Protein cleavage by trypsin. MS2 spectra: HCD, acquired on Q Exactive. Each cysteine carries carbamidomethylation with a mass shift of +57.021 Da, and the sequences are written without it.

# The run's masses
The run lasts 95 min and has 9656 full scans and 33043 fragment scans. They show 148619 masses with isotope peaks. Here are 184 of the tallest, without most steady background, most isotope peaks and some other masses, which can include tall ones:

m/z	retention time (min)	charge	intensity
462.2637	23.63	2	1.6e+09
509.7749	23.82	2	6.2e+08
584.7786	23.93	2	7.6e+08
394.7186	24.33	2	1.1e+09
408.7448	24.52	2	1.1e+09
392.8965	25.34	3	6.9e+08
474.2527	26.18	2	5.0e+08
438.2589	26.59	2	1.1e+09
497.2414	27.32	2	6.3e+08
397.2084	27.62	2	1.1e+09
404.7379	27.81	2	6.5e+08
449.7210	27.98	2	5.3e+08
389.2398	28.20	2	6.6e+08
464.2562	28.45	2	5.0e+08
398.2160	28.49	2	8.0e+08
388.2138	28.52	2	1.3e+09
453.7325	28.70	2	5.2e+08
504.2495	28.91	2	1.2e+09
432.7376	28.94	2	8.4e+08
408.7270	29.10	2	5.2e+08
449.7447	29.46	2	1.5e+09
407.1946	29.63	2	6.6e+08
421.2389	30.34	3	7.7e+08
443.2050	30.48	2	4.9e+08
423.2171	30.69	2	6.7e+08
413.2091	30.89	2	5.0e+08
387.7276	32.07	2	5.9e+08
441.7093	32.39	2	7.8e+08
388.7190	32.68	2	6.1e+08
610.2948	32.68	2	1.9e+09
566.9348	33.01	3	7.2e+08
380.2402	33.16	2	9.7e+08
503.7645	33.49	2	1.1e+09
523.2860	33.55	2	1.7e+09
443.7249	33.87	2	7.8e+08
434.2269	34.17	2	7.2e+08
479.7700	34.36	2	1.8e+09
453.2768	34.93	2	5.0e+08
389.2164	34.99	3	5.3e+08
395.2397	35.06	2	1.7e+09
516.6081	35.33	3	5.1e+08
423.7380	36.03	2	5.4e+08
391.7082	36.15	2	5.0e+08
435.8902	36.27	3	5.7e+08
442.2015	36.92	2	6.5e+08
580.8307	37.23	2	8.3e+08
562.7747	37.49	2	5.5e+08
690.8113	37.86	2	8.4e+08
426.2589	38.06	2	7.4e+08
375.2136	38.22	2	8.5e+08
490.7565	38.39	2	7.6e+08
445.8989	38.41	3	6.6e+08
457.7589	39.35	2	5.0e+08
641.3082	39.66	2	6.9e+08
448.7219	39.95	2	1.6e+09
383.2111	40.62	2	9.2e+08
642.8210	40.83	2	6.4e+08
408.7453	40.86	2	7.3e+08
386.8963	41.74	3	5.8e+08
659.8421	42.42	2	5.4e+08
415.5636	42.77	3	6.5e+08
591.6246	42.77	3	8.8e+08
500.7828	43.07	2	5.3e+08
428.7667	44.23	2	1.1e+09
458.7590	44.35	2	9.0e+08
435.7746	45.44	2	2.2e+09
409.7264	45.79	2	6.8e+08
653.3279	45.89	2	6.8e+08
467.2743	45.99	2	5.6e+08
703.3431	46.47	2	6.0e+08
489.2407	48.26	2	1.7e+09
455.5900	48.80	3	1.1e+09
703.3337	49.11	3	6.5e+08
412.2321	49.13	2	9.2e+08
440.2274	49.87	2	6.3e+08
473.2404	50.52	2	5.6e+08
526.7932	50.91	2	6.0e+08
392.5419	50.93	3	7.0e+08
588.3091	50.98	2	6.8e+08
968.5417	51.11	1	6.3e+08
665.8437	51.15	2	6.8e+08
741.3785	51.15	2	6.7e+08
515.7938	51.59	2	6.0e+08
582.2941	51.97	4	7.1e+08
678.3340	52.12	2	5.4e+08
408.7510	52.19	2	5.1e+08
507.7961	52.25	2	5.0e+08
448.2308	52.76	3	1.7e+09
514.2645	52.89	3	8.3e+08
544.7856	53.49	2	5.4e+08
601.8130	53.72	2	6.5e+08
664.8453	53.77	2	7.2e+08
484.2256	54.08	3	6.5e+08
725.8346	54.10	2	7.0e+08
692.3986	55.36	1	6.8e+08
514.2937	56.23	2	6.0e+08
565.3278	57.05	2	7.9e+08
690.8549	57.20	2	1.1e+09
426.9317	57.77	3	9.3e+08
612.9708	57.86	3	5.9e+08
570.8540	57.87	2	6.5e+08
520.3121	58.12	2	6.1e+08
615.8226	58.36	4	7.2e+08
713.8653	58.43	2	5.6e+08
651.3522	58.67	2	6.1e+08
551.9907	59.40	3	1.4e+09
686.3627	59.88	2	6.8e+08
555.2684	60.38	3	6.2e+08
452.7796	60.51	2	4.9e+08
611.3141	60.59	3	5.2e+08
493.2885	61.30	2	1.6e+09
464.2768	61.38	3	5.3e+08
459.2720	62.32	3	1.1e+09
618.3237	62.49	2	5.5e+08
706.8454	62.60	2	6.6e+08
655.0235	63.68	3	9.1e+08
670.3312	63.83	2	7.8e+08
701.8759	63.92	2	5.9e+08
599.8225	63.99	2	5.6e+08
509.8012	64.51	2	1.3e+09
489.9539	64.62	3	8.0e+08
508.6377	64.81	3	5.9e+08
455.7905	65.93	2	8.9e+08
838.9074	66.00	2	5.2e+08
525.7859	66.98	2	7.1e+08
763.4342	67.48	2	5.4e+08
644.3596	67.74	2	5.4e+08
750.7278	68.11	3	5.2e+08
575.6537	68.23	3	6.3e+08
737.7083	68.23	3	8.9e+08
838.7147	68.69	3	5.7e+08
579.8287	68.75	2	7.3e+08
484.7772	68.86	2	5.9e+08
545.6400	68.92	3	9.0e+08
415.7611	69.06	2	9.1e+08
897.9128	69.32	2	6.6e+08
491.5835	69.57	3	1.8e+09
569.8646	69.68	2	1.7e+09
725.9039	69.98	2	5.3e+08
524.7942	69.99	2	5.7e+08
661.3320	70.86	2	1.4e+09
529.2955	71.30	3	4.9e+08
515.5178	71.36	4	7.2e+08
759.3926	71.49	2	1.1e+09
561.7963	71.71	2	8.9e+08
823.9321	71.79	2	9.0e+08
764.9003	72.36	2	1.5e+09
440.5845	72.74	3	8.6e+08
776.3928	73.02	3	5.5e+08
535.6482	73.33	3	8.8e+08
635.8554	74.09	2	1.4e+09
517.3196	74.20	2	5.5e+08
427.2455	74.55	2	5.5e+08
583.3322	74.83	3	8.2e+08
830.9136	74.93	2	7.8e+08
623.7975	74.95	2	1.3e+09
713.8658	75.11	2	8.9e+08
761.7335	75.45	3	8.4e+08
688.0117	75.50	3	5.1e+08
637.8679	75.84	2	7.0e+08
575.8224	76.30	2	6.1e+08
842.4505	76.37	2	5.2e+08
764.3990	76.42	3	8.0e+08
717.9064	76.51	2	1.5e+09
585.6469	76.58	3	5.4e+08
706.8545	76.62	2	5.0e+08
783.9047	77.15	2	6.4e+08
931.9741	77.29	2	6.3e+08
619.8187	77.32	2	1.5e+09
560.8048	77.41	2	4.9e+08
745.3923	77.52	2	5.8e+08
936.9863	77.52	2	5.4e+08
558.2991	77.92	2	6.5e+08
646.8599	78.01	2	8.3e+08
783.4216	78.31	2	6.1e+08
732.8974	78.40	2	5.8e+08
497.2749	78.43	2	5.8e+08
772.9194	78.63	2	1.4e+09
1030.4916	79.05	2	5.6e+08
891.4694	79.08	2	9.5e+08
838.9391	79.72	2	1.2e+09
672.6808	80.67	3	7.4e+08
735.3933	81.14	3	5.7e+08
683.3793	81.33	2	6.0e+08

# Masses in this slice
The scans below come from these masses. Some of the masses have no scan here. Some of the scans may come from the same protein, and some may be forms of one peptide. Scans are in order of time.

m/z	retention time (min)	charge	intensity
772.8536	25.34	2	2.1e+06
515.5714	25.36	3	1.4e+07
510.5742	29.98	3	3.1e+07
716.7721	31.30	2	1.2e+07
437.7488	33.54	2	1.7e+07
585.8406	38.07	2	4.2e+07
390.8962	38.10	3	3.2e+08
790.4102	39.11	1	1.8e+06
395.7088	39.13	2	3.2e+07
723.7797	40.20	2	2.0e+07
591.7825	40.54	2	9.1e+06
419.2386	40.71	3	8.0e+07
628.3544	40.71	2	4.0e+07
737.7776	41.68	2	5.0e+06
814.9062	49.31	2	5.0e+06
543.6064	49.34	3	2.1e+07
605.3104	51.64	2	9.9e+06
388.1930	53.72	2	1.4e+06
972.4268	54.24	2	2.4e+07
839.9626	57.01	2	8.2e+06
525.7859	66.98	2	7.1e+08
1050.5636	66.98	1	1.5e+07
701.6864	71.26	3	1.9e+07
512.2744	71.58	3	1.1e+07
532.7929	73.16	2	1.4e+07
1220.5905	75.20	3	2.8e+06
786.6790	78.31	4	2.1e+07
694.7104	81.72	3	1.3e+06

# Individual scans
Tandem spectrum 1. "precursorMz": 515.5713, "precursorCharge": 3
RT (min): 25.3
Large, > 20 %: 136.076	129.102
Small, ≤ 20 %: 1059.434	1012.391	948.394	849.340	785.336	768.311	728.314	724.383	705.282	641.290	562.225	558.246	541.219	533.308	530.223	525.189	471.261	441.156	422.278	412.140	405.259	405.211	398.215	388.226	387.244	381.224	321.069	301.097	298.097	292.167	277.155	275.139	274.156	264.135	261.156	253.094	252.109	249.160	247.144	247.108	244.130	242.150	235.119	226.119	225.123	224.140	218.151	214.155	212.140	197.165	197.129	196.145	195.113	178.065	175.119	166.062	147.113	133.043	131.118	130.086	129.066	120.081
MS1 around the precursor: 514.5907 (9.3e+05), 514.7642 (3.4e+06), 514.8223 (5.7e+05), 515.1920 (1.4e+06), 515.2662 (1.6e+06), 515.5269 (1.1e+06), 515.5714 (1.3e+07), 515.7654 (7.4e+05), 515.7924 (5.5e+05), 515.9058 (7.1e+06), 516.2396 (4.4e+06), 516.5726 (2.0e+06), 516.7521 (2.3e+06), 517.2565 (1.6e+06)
Assignments: y1-H2O+ = 129.102, y1-NH3+ = 130.086, Imm-C(cam) = 133.043, Imm-Y = 136.076, y1+ = 147.113, y2-NH3+ = 244.130, y2+ = 261.156, b2-H2O+ = 274.156, b2-NH3+ = 275.139, b2+ = 292.167, b3-NH3+ = 388.226, y3+ = 398.215, internal-YLQ = 405.211, internal-CHN = 412.140, b4+ = 533.308, y4-NH3+ = 541.219, y4+ = 558.246, y5+ = 705.282, y6-CH4SO+ = 728.314, y7-CH4SO+ = 785.336, y7+ = 849.340, y8-CH4SO+ = 948.394, y8+ = 1012.391
Best match: KYLQYGSM[Oxidation]CHNK, secure

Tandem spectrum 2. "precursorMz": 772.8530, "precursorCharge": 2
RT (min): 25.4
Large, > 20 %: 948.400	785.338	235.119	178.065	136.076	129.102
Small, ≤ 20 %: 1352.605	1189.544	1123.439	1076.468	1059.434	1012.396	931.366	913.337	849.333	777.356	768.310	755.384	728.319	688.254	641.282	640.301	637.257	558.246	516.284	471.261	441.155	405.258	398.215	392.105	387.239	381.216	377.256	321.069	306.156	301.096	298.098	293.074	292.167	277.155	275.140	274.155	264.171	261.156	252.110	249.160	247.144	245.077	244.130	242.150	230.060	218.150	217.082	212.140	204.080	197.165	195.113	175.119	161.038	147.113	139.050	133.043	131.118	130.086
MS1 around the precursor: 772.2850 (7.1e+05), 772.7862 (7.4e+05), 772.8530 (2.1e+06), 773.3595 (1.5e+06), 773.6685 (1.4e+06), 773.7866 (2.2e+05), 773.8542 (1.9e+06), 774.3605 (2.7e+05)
The same neutral mass as scan 1, in a different charge state and at about the same time. The peaks in common include scan 1's b2+, y1+, y2+, y3+, y4+, y7+ and y8+.
Assignments: y1-H2O+ = 129.102, y1-NH3+ = 130.086, Imm-C(cam) = 133.043, Imm-Y = 136.076, y1+ = 147.113, y2-NH3+ = 244.130, y2+ = 261.156, a2+ = 264.171, b2-H2O+ = 274.155, b2-NH3+ = 275.140, b2+ = 292.167, a3+ = 377.256, b3-H2O+ = 387.239, y3+ = 398.215, b4-NH3+ = 516.284, y4+ = 558.246, y5-CH4SO+ = 641.282, y5-NH3+ = 688.254, y6-CH4SO+ = 728.319, y7-CH4SO+ = 785.338, y7+ = 849.333, y8-CH4SO+ = 948.400, y8+ = 1012.396, y9-NH3+ = 1123.439, y10-CH4SO+ = 1189.544, y11-CH4SO+ = 1352.605
Best match: KYLQYGSM[Oxidation]CHNK, secure

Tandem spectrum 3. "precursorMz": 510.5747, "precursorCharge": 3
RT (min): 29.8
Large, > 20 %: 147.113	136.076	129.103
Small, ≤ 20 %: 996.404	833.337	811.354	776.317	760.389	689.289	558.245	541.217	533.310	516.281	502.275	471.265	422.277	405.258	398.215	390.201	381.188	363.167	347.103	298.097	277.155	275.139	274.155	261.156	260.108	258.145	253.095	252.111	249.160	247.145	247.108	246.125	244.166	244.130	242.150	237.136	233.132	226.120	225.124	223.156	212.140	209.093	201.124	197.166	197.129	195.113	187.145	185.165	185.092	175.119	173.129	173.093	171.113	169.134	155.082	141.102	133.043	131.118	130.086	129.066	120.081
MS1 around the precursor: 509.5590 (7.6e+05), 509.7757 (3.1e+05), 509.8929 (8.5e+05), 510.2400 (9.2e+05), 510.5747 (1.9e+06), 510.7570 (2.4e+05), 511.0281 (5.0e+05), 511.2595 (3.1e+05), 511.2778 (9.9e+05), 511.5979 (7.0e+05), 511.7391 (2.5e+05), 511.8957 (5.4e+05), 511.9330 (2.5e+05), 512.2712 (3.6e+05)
Assignments: y1-H2O+ = 129.103, y1-NH3+ = 130.086, Imm-C(cam) = 133.043, Imm-Y = 136.076, y1+ = 147.113, internal-LQ = 242.150, y2-NH3+ = 244.130, internal-YL-CO = 249.160, internal-HN = 252.111, y2+ = 261.156, b2-H2O+ = 274.155, b2-NH3+ = 275.139, internal-YL = 277.155, internal-CH = 298.097, y3-NH3+ = 381.188, y3+ = 398.215, b4-NH3+ = 516.281, b4+ = 533.310, y4-NH3+ = 541.217, y4+ = 558.245, y5+ = 689.289, y6+ = 776.317, y7+ = 833.337, y8+ = 996.404
Best match: KYLQYGSMCHNK as its M+1 isotope, secure

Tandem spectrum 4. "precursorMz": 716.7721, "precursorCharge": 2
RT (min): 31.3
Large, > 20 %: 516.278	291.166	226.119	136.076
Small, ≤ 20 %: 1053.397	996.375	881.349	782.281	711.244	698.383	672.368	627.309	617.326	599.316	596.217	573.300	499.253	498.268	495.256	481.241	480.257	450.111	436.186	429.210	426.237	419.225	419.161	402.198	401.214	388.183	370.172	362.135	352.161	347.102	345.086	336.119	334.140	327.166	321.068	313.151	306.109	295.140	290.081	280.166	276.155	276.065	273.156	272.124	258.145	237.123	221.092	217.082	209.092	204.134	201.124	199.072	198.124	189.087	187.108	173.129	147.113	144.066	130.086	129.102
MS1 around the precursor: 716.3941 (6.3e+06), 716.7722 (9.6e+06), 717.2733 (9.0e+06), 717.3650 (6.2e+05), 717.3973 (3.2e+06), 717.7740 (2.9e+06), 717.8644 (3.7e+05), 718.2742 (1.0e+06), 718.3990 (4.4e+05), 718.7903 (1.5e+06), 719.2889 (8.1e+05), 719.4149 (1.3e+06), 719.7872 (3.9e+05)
Assignments: y1-H2O+ = 129.102, y1-NH3+ = 130.086, Imm-Y = 136.076, y1+ = 147.113, a2+ = 189.087, b2-H2O+ = 199.072, b2+ = 217.082, y2-H2O+ = 258.145, internal-GDV = 272.124, y2+ = 276.155, internal-YGD = 336.119, internal-ADC = 347.102, b3-H2O+ = 362.135, b4-H2O+ = 419.161, y3+ = 436.186, internal-CCE = 450.111, y4+ = 596.217, y5+ = 711.244, y6+ = 782.281, y7+ = 881.349, y8+ = 996.375, y9+ = 1053.397
Best match: DTYGDVADCCEK, secure

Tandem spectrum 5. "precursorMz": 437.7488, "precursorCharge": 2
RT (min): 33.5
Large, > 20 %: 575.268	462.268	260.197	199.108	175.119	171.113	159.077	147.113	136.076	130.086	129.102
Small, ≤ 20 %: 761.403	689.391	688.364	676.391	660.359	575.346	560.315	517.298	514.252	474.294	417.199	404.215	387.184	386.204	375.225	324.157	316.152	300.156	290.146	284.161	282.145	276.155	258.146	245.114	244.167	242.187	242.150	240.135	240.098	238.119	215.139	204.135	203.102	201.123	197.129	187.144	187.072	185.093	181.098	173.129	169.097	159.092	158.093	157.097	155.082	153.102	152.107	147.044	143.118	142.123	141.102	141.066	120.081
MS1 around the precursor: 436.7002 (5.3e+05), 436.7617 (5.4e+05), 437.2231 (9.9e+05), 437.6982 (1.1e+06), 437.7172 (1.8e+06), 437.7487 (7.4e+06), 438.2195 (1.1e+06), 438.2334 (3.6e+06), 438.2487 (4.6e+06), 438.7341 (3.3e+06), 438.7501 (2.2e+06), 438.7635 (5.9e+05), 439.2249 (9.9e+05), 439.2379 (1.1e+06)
Assignments: y1-H2O+ = 129.102, y1-NH3+ = 130.086, y1+ = 147.113, a2+ = 187.144, b2-H2O+ = 197.129, b2+ = 215.139, y2-H2O+ = 258.146, y2+ = 276.155, y3-H2O+ = 386.204, y3-NH3+ = 387.184, y3+ = 404.215, internal-E[Methyl]LQE = 514.252, y4+ = 517.298, y5+ = 660.359, y6+ = 761.403
Best match: LTE[Methyl]LQEK, probable; LTE[Methyl]IQEK, outside chance
Mass alone cannot separate the I and L versions.

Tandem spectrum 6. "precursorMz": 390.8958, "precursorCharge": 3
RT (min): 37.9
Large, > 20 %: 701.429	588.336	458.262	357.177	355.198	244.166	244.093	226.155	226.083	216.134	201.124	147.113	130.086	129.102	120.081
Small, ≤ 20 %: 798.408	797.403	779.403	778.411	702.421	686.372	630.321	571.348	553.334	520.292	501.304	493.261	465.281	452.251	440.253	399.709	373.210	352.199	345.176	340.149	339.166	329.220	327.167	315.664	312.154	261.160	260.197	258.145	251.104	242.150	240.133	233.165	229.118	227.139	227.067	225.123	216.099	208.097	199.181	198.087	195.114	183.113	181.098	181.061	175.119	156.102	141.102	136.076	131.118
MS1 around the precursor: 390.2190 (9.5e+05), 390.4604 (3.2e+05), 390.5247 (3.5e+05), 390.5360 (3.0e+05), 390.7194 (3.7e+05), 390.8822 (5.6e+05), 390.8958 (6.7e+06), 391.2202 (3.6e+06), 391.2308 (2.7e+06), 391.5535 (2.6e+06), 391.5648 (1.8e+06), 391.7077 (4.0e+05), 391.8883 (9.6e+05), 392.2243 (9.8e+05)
Assignments: y1-H2O+ = 129.102, y1-NH3+ = 130.086, y1+ = 147.113, b2-NH3+ = 225.123, y2-H2O+ = 226.155, y2-NH3+ = 227.139, b2+ = 242.150, y2+ = 244.166, internal-SKE-H2O = 327.167, internal-LSK = 329.220, b3-H2O+ = 339.166, b3-NH3+ = 340.149, internal-SKE = 345.176, y3-H2O+ = 355.198, b3+ = 357.177, y3+ = 373.210, b4-H2O+ = 452.251, internal-LSKE = 458.262, y4+ = 501.304, y9-H2O++ = 520.292, y5+ = 588.336
Best match: IQDILSKEPK, secure

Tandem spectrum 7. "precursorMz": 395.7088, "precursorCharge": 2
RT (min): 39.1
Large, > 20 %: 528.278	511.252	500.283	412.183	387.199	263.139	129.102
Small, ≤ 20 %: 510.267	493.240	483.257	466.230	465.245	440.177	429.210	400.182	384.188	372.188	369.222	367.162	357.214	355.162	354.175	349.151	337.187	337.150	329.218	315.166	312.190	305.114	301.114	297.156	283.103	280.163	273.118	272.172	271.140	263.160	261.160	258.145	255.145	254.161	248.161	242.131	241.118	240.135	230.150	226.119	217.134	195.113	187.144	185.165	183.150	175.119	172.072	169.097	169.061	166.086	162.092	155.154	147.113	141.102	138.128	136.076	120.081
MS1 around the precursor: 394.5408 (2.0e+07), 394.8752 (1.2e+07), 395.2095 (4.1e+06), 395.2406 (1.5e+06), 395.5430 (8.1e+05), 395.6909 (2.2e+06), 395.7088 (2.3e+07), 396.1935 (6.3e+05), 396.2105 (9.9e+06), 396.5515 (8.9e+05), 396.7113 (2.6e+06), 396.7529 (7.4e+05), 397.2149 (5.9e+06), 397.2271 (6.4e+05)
Assignments: Imm-F = 120.081, y1+ = 166.086, internal-GN = 172.072, a2+ = 230.150, b2-H2O+ = 240.135, b2-NH3+ = 241.118, b2+ = 258.145, y2+ = 263.139, internal-GNV = 271.140, internal-EGN-H2O = 283.103, b3-H2O+ = 297.156, internal-EGN = 301.114, b3+ = 315.166, parent-NH3++ = 387.199, internal-EGNV = 400.182, b4-NH3+ = 412.183, b4+ = 429.210, a5+ = 500.283, b5-H2O+ = 510.267, b5-NH3+ = 511.252, b5+ = 528.278
Best match: KEGNVPF, probable

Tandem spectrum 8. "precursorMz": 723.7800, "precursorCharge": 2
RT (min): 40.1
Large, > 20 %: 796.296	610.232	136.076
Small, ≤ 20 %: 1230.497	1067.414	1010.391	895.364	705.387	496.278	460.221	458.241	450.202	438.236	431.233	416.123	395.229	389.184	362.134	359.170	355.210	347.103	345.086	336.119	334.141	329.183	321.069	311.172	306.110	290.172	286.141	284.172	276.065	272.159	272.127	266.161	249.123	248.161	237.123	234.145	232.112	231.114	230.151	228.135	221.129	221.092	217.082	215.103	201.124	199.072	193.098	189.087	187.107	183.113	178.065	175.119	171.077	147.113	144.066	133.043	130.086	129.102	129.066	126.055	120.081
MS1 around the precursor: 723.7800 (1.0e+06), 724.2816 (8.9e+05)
Compared with scan 4, the neutral mass is about 14.02 Da heavier. The peaks in common include that scan's b2+ and y1+. Shifted by that mass: that scan's y2+ to 290.172, y3+ to 450.202, y4+ to 610.232, y6+ to 796.296, y7+ to 895.364.
Assignments: y1-H2O+ = 129.102, y1-NH3+ = 130.086, Imm-C(cam) = 133.043, Imm-Y = 136.076, y1+ = 147.113, internal-DV-CO = 187.107, a2+ = 189.087, internal-YG-CO = 193.098, b2-H2O+ = 199.072, internal-DV = 215.103, b2+ = 217.082, internal-YG = 221.092, internal-GDV = 272.127, y2-H2O+ = 272.159, internal-DC = 276.065, internal-DVA = 286.141, y2+ = 290.172, internal-CC = 321.069, internal-YGD = 336.119, internal-ADC = 347.103, b3-H2O+ = 362.134, y3+ = 450.202, y4+ = 610.232, y6+ = 796.296, y7+ = 895.364, y8+ = 1010.391, y9+ = 1067.414
Best match: DTYGDVADCCE[Methyl]K, probable

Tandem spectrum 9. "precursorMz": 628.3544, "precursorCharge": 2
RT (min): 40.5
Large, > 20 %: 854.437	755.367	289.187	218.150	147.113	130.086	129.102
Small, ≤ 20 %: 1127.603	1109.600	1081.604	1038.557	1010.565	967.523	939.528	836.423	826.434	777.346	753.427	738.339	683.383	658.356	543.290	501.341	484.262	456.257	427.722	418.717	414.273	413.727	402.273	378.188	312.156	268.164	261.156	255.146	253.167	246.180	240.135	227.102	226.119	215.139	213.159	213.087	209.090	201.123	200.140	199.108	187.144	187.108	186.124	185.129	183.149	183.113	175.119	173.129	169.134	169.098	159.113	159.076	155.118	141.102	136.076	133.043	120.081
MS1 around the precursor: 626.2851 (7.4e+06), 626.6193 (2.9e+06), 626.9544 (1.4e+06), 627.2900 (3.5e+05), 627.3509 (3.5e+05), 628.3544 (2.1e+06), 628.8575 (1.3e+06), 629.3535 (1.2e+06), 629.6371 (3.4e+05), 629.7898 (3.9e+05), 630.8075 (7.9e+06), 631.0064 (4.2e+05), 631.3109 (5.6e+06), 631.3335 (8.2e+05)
Assignments: y1-H2O+ = 129.102, y1-NH3+ = 130.086, y1+ = 147.113, internal-LA = 185.129, y2-H2O+ = 200.140, y2-NH3+ = 201.123, internal-PD = 213.087, internal-VL = 213.159, y2+ = 218.150, b2-NH3+ = 253.167, y3+ = 289.187, internal-PDV = 312.156, b7++ = 378.188, y4+ = 402.273, b8-H2O++ = 418.717, b8++ = 427.722, b4+ = 456.257, b9++ = 484.262, y5+ = 501.341, b5+ = 543.290, b7-NH3+ = 738.339, b7+ = 755.367, b8-H2O+ = 836.423, b8+ = 854.437, a9+ = 939.528, b9+ = 967.523, a10+ = 1010.565, b10+ = 1038.557, a11+ = 1081.604, b11+ = 1109.600
Best match: LRADSPDVLAAK, secure

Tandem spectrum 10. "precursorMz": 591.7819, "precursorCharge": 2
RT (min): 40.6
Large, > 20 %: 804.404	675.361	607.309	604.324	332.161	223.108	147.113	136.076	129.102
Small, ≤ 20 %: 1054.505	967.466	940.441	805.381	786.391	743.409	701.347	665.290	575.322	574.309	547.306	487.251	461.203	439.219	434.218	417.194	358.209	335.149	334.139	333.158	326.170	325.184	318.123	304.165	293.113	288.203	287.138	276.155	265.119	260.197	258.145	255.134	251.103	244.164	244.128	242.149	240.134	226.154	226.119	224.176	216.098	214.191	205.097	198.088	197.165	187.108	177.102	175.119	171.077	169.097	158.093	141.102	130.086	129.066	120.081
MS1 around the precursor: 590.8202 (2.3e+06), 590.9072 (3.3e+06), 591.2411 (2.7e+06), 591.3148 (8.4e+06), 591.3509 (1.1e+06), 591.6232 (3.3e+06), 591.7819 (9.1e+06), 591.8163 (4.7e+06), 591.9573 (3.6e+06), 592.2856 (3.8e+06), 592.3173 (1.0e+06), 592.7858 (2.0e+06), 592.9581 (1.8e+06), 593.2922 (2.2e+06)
Assignments: b2+ = 129.066, Imm-Y = 136.076, y1-NH3+ = 158.093, y1+ = 175.119, b3-H2O+ = 198.088, b3+ = 216.098, internal-AGI = 242.149, y2-NH3+ = 318.123, y2+ = 335.149, y3-NH3+ = 417.194, y3+ = 434.218, y4+ = 547.306, y5+ = 604.324, y6+ = 675.361, y7-H2O+ = 786.391, y7+ = 804.404, y8+ = 967.466, y9+ = 1054.505
Best match: GASYEAGIVCR, secure
Apparently also in the isolation window: KIGFEPAYEK, 2+, precursor 591.31. Ions: y1+ = 147.113, y2+ = 276.155, y3+ = 439.219, b5+ = 575.322, y5+ = 607.309, b7+ = 743.409, y8+ = 940.441

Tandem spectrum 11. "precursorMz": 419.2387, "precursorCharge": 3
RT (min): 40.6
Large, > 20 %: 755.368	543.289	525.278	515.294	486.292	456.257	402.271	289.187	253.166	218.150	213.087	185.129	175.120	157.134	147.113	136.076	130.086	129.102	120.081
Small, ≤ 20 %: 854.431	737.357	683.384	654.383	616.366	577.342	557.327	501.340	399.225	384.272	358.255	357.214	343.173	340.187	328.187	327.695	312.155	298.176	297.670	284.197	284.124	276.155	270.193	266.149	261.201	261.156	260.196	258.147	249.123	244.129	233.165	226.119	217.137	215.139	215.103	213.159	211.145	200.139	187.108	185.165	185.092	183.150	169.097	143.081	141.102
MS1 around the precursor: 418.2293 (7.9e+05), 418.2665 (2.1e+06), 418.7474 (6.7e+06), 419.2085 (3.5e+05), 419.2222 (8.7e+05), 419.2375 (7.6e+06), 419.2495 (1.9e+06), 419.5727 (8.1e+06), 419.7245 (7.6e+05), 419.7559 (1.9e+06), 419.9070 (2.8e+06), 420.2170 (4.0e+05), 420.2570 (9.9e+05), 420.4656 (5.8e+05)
The same neutral mass as scan 9, in a different charge state and at about the same time. Shared peaks include scan 9's b5+, b7+, b8+, y1+, y2+, y3+, y4+ and y5+.
Assignments: y1-H2O+ = 129.102, y1-NH3+ = 130.086, internal-AA = 143.081, y1+ = 147.113, internal-LA-CO = 157.134, internal-SP = 185.092, internal-LA = 185.129, internal-VL-CO = 185.165, internal-DV-CO = 187.108, y2-H2O+ = 200.139, internal-PD = 213.087, internal-VL = 213.159, internal-DV = 215.103, y2+ = 218.150, b2-NH3+ = 253.166, b2+ = 270.193, internal-VLA = 284.197, y3+ = 289.187, internal-PDV = 312.155, internal-DVL = 328.187, internal-RAD = 343.173, y7++ = 357.214, internal-DVLA = 399.225, y4+ = 402.271, b4+ = 456.257, y5+ = 501.340, a5+ = 515.294, b5-H2O+ = 525.278, b5+ = 543.289, y6+ = 616.366, b7-H2O+ = 737.357, b7+ = 755.368, b8+ = 854.431
Best match: LRADSPDVLAAK, secure

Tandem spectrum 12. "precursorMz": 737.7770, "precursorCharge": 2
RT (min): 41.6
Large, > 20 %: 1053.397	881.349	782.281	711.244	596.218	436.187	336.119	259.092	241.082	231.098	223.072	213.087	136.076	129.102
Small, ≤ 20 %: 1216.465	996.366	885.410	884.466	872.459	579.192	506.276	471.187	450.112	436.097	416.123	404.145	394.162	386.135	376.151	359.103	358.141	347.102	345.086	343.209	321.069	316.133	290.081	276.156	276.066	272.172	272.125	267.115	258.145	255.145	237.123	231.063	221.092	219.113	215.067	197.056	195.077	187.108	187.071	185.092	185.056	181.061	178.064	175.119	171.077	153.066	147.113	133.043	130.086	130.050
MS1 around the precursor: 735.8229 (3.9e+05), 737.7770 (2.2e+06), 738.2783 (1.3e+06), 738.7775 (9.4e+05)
Against scan 4, the neutral mass is about 42.01 Da heavier. The peaks in common include scan 4's y1+, y2+, y3+, y4+, y5+, y6+, y7+ and y9+. Shifted by that mass: scan 4's b2+ to 259.092.
Assignments: y1-H2O+ = 129.102, a1+ = 130.050, y1-NH3+ = 130.086, Imm-C(cam) = 133.043, Imm-Y = 136.076, y1+ = 147.113, internal-AD = 187.071, internal-YG = 221.092, a2+ = 231.098, b2-H2O+ = 241.082, y2-H2O+ = 258.145, b2+ = 259.092, internal-GDV = 272.125, internal-DC = 276.066, y2+ = 276.156, internal-CE = 290.081, internal-CC = 321.069, internal-YGD = 336.119, internal-ADC = 347.102, a3+ = 394.162, b3-H2O+ = 404.145, internal-DCC = 436.097, y3+ = 436.187, internal-CCE = 450.112, y4-NH3+ = 579.192, y4+ = 596.218, y5+ = 711.244, y6+ = 782.281, y7+ = 881.349, y9+ = 1053.397, y10+ = 1216.465
Best match: [Acetyl]-DTYGDVADCCEK, probable

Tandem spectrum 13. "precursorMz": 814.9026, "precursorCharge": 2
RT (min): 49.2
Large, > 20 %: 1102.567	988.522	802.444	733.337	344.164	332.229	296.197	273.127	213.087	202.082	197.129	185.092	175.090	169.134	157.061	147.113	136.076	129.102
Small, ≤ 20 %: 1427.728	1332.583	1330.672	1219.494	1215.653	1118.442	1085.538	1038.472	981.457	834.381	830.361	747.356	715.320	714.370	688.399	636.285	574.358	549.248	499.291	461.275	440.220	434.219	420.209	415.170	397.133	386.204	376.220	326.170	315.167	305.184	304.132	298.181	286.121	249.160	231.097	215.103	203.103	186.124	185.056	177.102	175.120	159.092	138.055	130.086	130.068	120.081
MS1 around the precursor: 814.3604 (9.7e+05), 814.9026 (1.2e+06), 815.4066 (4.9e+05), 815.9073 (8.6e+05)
Assignments: y1-H2O+ = 129.102, y1-NH3+ = 130.086, y1+ = 147.113, Imm-W = 159.092, b2-NH3+ = 185.056, b2+ = 202.082, internal-EGK = 315.167, internal-PDI = 326.170, y3+ = 332.229, b4-NH3+ = 397.133, internal-NWN = 415.170, y4+ = 461.275, y5+ = 574.358, y6+ = 688.399, y12++ = 714.370, b13-NH3++ = 733.337, y7+ = 802.444, y8+ = 988.522, y9-NH3+ = 1085.538, y9+ = 1102.567, y10+ = 1215.653, y11+ = 1330.672, y12+ = 1427.728
Best match: SNPDINWNNLEGKK, secure

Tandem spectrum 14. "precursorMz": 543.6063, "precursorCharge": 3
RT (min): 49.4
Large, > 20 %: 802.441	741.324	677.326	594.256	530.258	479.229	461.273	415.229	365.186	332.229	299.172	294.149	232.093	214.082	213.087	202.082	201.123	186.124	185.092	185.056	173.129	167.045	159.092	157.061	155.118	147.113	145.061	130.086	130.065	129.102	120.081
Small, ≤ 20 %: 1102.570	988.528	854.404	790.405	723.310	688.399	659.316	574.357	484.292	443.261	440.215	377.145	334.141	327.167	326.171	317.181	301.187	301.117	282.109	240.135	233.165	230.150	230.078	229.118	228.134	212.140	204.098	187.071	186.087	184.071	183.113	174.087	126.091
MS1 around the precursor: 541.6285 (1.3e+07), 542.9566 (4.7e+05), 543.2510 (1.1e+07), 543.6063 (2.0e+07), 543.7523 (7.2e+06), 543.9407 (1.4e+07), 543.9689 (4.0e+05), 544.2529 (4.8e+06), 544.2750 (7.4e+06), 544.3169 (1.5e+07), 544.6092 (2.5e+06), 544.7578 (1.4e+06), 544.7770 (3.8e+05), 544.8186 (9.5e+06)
Same neutral mass as scan 13, in a different charge state and at about the same time. Recurring here: that scan's y1+, y3+, y4+, y5+, y6+, y7+, y8+ and y9+.
Assignments: y1-H2O+ = 129.102, y1-NH3+ = 130.086, y1+ = 147.113, Imm-W = 159.092, a2+ = 174.087, b2-H2O+ = 184.071, b2-NH3+ = 185.056, b2+ = 202.082, b3-NH3+ = 282.109, internal-PDI = 326.171, y3+ = 332.229, internal-NPDI = 440.215, y4-H2O+ = 443.261, y4+ = 461.273, y5+ = 574.357, y6+ = 688.399, y7+ = 802.441, y8+ = 988.528, y9+ = 1102.570
Best match: SNPDINWNNLEGKK, secure

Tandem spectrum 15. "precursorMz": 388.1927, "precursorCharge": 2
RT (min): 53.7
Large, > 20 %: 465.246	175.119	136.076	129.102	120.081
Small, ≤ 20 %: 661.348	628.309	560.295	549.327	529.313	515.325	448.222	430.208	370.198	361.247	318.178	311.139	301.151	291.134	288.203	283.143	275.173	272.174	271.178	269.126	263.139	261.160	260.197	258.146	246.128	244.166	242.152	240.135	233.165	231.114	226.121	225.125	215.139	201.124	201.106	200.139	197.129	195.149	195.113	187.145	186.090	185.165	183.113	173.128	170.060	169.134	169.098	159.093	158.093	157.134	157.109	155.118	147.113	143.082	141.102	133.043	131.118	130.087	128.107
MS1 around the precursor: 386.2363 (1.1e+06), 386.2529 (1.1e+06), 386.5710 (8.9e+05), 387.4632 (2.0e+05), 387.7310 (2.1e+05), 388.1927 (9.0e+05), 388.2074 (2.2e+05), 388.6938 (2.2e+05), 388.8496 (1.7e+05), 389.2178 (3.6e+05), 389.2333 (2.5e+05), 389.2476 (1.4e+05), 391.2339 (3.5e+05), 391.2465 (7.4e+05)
Assignments: nothing assigned
Best match: no confident match

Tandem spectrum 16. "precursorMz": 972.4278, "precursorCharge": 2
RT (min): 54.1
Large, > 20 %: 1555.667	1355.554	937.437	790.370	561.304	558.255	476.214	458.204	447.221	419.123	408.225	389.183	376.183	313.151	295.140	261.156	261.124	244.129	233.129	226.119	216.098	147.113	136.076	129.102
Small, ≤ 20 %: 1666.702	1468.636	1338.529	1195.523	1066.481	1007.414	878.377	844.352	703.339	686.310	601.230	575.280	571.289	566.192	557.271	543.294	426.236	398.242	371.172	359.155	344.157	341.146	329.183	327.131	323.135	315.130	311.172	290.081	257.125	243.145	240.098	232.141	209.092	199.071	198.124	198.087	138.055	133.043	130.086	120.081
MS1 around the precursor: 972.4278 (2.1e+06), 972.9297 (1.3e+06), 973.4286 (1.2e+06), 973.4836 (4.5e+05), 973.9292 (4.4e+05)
Assignments: Imm-F = 120.081, y1-H2O+ = 129.102, y1-NH3+ = 130.086, Imm-C(cam) = 133.043, Imm-Y = 136.076, y1+ = 147.113, internal-QS-H2O = 198.087, internal-PQ-CO = 198.124, internal-QS = 216.098, internal-PQ = 226.119, a2+ = 233.129, y2-H2O+ = 243.145, y2-NH3+ = 244.129, internal-QQ = 257.125, b2+ = 261.124, y2+ = 261.156, internal-CE = 290.081, internal-PQS-H2O = 295.140, internal-QSI-H2O = 311.172, internal-PQS = 313.151, internal-QAD = 315.130, internal-QSI = 329.183, internal-SQQ = 344.157, y3-NH3+ = 359.155, b3-H2O+ = 371.172, y3+ = 376.183, b3+ = 389.183, internal-CEE = 419.123, internal-PQSI = 426.236, y4+ = 447.221, b4-H2O+ = 458.204, b4+ = 476.214, y5-H2O+ = 557.271, y5-NH3+ = 558.255, internal-CEEF = 566.192, b5-H2O+ = 571.289, y5+ = 575.280, y6-NH3+ = 686.310, y6+ = 703.339, y7+ = 790.370, b7+ = 878.377, y8+ = 937.437, b8+ = 1007.414, y9+ = 1066.481, y10+ = 1195.523, y11-NH3+ = 1338.529, y11+ = 1355.554, y12+ = 1468.636, y13+ = 1555.667
Best match: YPQSICEEFSQQADNK, secure

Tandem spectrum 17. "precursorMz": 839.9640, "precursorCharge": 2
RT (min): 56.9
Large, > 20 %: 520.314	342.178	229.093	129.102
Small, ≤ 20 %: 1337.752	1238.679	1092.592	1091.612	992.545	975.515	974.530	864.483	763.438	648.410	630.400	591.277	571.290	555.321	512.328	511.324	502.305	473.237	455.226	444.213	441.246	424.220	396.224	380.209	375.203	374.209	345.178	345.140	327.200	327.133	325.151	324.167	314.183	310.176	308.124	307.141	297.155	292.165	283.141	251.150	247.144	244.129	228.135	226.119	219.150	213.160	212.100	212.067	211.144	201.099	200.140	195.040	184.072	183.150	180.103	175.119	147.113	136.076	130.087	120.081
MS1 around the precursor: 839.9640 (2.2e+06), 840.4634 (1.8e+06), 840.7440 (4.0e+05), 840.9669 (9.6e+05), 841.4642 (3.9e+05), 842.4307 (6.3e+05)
Assignments: Imm-F = 120.081, y1-H2O+ = 129.102, y1-NH3+ = 130.087, Imm-Y = 136.076, y1+ = 147.113, internal-PI-CO = 183.150, internal-NL-CO = 200.140, a2+ = 201.099, internal-PI = 211.144, b2-NH3+ = 212.067, internal-LV = 213.160, internal-VF-CO = 219.150, internal-NL = 228.135, b2+ = 229.093, internal-DK = 244.129, internal-VF = 247.144, y2-H2O+ = 292.165, y2+ = 310.176, a3+ = 314.183, b3-H2O+ = 324.167, b3-NH3+ = 325.151, b3+ = 342.178, internal-QTD = 345.140, internal-TDK = 345.178, internal-PIY = 374.209, internal-FVQ = 375.203, b4-NH3+ = 424.220, b4+ = 441.246, internal-VQTD = 444.213, internal-QTDK = 473.237, y4-H2O+ = 502.305, y4+ = 520.314, b5-NH3+ = 571.290, y5+ = 648.410, y6+ = 763.438, y7+ = 864.483, y8-H2O+ = 974.530, y8-NH3+ = 975.515, y8+ = 992.545, y9+ = 1091.612, y10+ = 1238.679, y11+ = 1337.752
Best match: NNLVFVQTDKPIYK, secure

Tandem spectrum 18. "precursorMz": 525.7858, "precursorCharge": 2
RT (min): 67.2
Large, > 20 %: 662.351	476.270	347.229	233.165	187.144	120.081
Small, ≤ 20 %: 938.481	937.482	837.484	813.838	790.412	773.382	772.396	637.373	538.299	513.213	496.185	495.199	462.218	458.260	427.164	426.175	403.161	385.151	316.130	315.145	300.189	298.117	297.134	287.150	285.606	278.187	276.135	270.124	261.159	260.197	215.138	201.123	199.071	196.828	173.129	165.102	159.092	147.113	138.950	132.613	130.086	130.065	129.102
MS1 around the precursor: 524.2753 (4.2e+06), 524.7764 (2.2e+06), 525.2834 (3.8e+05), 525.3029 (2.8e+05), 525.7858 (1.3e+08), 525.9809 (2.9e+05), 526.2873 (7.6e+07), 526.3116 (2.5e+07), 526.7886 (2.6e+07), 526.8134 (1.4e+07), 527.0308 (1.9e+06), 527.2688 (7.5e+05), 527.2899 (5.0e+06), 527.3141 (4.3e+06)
Assignments: Imm-F = 120.081, y1-H2O+ = 129.102, y1-NH3+ = 130.086, y1+ = 147.113, Imm-W = 159.092, internal-SL-CO = 173.129, internal-SL = 201.123, a2+ = 233.165, y2+ = 260.197, b2+ = 261.159, internal-FQ = 276.135, internal-QW-CO = 287.150, internal-WE-H2O = 298.117, internal-QW = 315.145, internal-WE = 316.130, y3+ = 347.229, internal-WES-H2O = 385.151, internal-WES = 403.161, y4-H2O+ = 458.260, y4+ = 476.270, y5+ = 662.351, y6-H2O+ = 772.396, y6-NH3+ = 773.382, y6+ = 790.412, y7+ = 937.482, y7+ iso1 = 938.481
Best match: IFQWESLK, secure

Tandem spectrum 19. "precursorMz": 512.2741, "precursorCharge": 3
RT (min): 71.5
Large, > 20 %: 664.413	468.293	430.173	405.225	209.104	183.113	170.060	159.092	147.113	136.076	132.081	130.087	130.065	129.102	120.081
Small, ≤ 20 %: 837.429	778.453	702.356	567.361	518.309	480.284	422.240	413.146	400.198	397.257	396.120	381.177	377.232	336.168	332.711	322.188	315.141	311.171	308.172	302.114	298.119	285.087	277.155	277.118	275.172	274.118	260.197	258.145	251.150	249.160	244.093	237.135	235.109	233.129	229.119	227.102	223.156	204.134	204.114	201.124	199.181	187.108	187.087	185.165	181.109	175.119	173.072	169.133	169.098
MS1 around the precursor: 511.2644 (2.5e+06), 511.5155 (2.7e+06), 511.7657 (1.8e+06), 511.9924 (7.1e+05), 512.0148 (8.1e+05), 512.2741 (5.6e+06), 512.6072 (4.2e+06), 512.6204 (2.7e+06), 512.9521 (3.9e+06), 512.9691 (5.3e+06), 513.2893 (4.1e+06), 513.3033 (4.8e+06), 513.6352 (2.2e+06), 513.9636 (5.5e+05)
Assignments: y1-H2O+ = 129.102, y1-NH3+ = 130.087, y1+ = 147.113, Imm-W = 159.092, a2+ = 201.124, b2+ = 229.119, y2+ = 260.197, internal-VAH = 308.172, internal-VNP = 311.171, internal-AHI = 322.188, y6++ = 332.711, y3+ = 397.257, internal-PVAH = 405.225, internal-DWQ = 430.173, y4+ = 468.293, internal-PVAHI = 518.309, y5+ = 567.361, y6+ = 664.413, y12-H2O++ = 702.356, y7+ = 778.453
Best match: LDWQDVNPVAHIK, secure

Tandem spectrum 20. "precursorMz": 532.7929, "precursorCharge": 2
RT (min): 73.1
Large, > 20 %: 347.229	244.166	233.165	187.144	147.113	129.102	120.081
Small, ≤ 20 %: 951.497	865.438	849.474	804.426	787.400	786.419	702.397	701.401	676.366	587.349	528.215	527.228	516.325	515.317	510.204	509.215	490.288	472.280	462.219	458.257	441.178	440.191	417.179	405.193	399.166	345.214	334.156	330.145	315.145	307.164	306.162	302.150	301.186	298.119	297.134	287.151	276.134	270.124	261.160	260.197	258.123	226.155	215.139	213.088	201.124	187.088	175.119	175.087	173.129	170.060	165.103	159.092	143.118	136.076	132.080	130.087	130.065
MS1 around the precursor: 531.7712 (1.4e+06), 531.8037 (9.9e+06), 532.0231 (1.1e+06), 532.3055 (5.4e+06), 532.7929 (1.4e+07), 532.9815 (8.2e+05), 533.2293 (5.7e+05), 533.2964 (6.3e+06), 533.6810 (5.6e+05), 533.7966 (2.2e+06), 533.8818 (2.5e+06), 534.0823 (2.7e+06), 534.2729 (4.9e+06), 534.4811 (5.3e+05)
Relative to scan 18, the neutral mass is about 14.01 Da heavier. The peaks in common include scan 18's b2+, y1+, y2+ and y3+. Shifted by that mass: scan 18's y4+ to 490.288, y5+ to 676.366, y6+ to 804.426, y7+ to 951.497.
Assignments: Imm-F = 120.081, y1-H2O+ = 129.102, y1-NH3+ = 130.087, y1+ = 147.113, Imm-W = 159.092, internal-SL-CO = 173.129, internal-SL = 201.124, a2+ = 233.165, y2+ = 260.197, b2+ = 261.160, internal-FQ = 276.134, internal-QW-CO = 287.151, internal-WE[Methyl]-CO = 302.150, internal-QW = 315.145, internal-WE[Methyl] = 330.145, y3+ = 347.229, internal-WE[Methyl]S-H2O = 399.166, internal-WE[Methyl]S = 417.179, y4-H2O+ = 472.280, y4+ = 490.288, y5+ = 676.366, y6-H2O+ = 786.419, y6-NH3+ = 787.400, y6+ = 804.426, y7+ = 951.497
Best match: IFQWE[Methyl]SLK, probable

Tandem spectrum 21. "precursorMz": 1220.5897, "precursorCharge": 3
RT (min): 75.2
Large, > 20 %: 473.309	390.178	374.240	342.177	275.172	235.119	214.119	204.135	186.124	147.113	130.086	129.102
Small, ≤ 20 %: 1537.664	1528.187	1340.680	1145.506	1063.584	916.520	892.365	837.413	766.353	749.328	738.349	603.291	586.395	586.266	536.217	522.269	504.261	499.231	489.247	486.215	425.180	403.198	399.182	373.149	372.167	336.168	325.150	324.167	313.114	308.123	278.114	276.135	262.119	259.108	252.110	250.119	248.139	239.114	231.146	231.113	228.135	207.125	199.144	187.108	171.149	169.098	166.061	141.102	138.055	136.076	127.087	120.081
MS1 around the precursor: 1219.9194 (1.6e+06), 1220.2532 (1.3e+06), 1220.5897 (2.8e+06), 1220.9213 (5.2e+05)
Assignments: Imm-F = 120.081, y1-H2O+ = 129.102, y1-NH3+ = 130.086, Imm-Y = 136.076, y1+ = 147.113, internal-VV-CO = 171.149, a2+ = 186.124, y2-NH3+ = 187.108, internal-VV = 199.144, y2+ = 204.135, internal-PH-CO = 207.125, b2+ = 214.119, internal-VQ = 228.135, internal-PH = 235.119, internal-HT = 239.114, internal-QF-CO = 248.139, internal-NY-CO = 250.119, internal-HN = 252.110, internal-FN = 262.119, y3+ = 275.172, internal-QF = 276.135, internal-NY = 278.114, b3-H2O+ = 324.167, b3-NH3+ = 325.150, internal-PHT = 336.168, b3+ = 342.177, internal-SFH = 372.167, y4+ = 374.240, internal-QFN = 390.178, internal-FNY = 425.180, y5+ = 473.309, b4+ = 489.247, internal-YPHT = 499.231, internal-PHTSV = 522.269, b5-NH3+ = 586.266, y6+ = 586.395, b5+ = 603.291, b6-NH3+ = 749.328, b6+ = 766.353, y10+ = 916.520, y11+ = 1063.584, y13+ = 1340.680
Best match: NVQFNYPHTSVTDVTQNSFHNYFGGSEIVVAGK as its M+3 isotope, probable

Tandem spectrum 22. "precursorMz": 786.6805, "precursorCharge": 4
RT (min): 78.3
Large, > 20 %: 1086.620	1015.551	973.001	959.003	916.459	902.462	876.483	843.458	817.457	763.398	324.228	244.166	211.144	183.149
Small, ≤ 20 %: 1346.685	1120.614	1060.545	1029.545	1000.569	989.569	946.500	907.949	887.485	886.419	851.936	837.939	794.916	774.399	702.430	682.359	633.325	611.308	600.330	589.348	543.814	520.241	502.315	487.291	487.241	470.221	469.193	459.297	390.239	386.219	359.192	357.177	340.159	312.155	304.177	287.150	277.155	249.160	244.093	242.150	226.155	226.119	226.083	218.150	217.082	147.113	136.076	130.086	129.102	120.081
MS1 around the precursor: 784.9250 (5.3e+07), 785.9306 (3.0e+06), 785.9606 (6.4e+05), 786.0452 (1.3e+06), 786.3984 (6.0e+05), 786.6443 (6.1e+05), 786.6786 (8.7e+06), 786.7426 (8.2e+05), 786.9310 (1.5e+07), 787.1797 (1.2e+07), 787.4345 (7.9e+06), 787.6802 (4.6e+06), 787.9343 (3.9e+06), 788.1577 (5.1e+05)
Assignments: Imm-F = 120.081, y1-H2O+ = 129.102, y1-NH3+ = 130.086, Imm-Y = 136.076, y1+ = 147.113, internal-IP-CO = 183.149, internal-IP = 211.144, internal-EN-H2O = 226.083, internal-PQ = 226.119, y2-H2O+ = 226.155, internal-IQ = 242.150, internal-EN = 244.093, y2+ = 244.166, internal-LY-CO = 249.160, internal-LY = 277.155, b2-NH3+ = 287.150, b2+ = 304.177, internal-LIP = 324.228, internal-NEL = 357.177, y3+ = 359.192, b3-NH3+ = 386.219, internal-LLY = 390.239, y4-NH3+ = 470.221, internal-PLLY = 487.291, b4+ = 502.315, internal-YIQD = 520.241, y9++ = 543.814, b5+ = 589.348, y5+ = 600.330, b15+++ = 611.308, b11++ = 682.359, b6+ = 702.430, y6+ = 763.398, b13++ = 794.916, b7+ = 817.457, b14++ = 851.936, y7+ = 876.483, b15-NH3++ = 907.949, b15++ = 916.459, b8+ = 946.500, b16++ = 973.001, y8+ = 989.569, b17++ = 1029.545, b9+ = 1060.545, y9+ = 1086.620, b11-NH3+ = 1346.685
Best match: FRVVSLDENFRPQNELIPLLYIQDPK, secure

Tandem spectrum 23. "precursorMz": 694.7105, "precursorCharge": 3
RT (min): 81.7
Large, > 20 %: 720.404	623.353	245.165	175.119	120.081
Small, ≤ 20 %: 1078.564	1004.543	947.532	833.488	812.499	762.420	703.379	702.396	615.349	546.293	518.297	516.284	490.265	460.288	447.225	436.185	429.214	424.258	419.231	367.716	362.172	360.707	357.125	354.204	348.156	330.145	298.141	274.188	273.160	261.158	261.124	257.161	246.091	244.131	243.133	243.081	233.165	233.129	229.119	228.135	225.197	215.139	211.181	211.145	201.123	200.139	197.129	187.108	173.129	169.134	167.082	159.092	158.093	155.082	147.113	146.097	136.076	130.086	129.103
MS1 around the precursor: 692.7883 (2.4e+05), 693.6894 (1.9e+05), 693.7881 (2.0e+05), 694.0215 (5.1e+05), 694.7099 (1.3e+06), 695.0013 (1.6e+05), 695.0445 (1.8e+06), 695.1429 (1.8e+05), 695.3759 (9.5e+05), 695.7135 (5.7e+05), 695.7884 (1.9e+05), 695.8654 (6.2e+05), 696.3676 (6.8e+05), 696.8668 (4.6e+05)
Assignments: Imm-F = 120.081, Imm-Y = 136.076, y1-NH3+ = 158.093, y1+ = 175.119, internal-SV = 187.108, internal-NI-CO = 200.139, internal-IP = 211.145, internal-LE-CO = 215.139, internal-NI = 228.135, internal-PY-CO = 233.129, internal-FL-CO = 233.165, internal-LE = 243.133, internal-KD = 244.131, a2+ = 245.165, internal-MN = 246.091, y2-NH3+ = 257.161, internal-PY = 261.124, internal-FL = 261.158, b2+ = 273.160, y2+ = 274.188, internal-PYS-H2O = 330.145, internal-PYS = 348.156, y6++ = 360.707, internal-DVF = 362.172, internal-PYSV = 447.225, y4+ = 460.288, internal-FKDV = 490.265, b4+ = 516.284, internal-PYSVV = 546.293, b5+ = 615.349, y5+ = 623.353, y6-H2O+ = 702.396, y6-NH3+ = 703.379, y6+ = 720.404, b6+ = 762.420, y7+ = 833.488, y8+ = 947.532, b8+ = 1004.543, y9+ = 1078.564
Best match: [Delta:H(2)C(2)]-VFKDVFLEMNIPYSVVR, probable

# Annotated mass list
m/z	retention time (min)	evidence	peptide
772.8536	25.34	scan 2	KYLQYGSM[Oxidation]CHNK
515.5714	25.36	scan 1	KYLQYGSM[Oxidation]CHNK
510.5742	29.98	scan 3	KYLQYGSMCHNK as its M+1 isotope
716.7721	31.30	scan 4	DTYGDVADCCEK
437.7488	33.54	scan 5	LTE[Methyl]LQEK
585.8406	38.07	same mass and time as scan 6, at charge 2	IQDILSKEPK
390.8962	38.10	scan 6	IQDILSKEPK
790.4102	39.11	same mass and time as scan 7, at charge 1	KEGNVPF
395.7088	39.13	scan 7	KEGNVPF
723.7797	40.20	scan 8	DTYGDVADCCE[Methyl]K
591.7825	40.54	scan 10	GASYEAGIVCR
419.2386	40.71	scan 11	LRADSPDVLAAK
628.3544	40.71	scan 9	LRADSPDVLAAK
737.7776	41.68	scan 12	[Acetyl]-DTYGDVADCCEK
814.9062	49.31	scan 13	SNPDINWNNLEGKK
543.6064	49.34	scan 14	SNPDINWNNLEGKK
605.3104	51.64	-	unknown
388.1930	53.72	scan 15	unknown
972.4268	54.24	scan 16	YPQSICEEFSQQADNK
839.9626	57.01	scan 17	NNLVFVQTDKPIYK
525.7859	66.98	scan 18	IFQWESLK
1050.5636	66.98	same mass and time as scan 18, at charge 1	IFQWESLK
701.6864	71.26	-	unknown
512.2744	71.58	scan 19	LDWQDVNPVAHIK
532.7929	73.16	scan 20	IFQWE[Methyl]SLK
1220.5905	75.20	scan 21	NVQFNYPHTSVTDVTQNSFHNYFGGSEIVVAGK as its M+3 isotope
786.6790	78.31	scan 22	FRVVSLDENFRPQNELIPLLYIQDPK
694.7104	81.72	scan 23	[Delta:H(2)C(2)]-VFKDVFLEMNIPYSVVR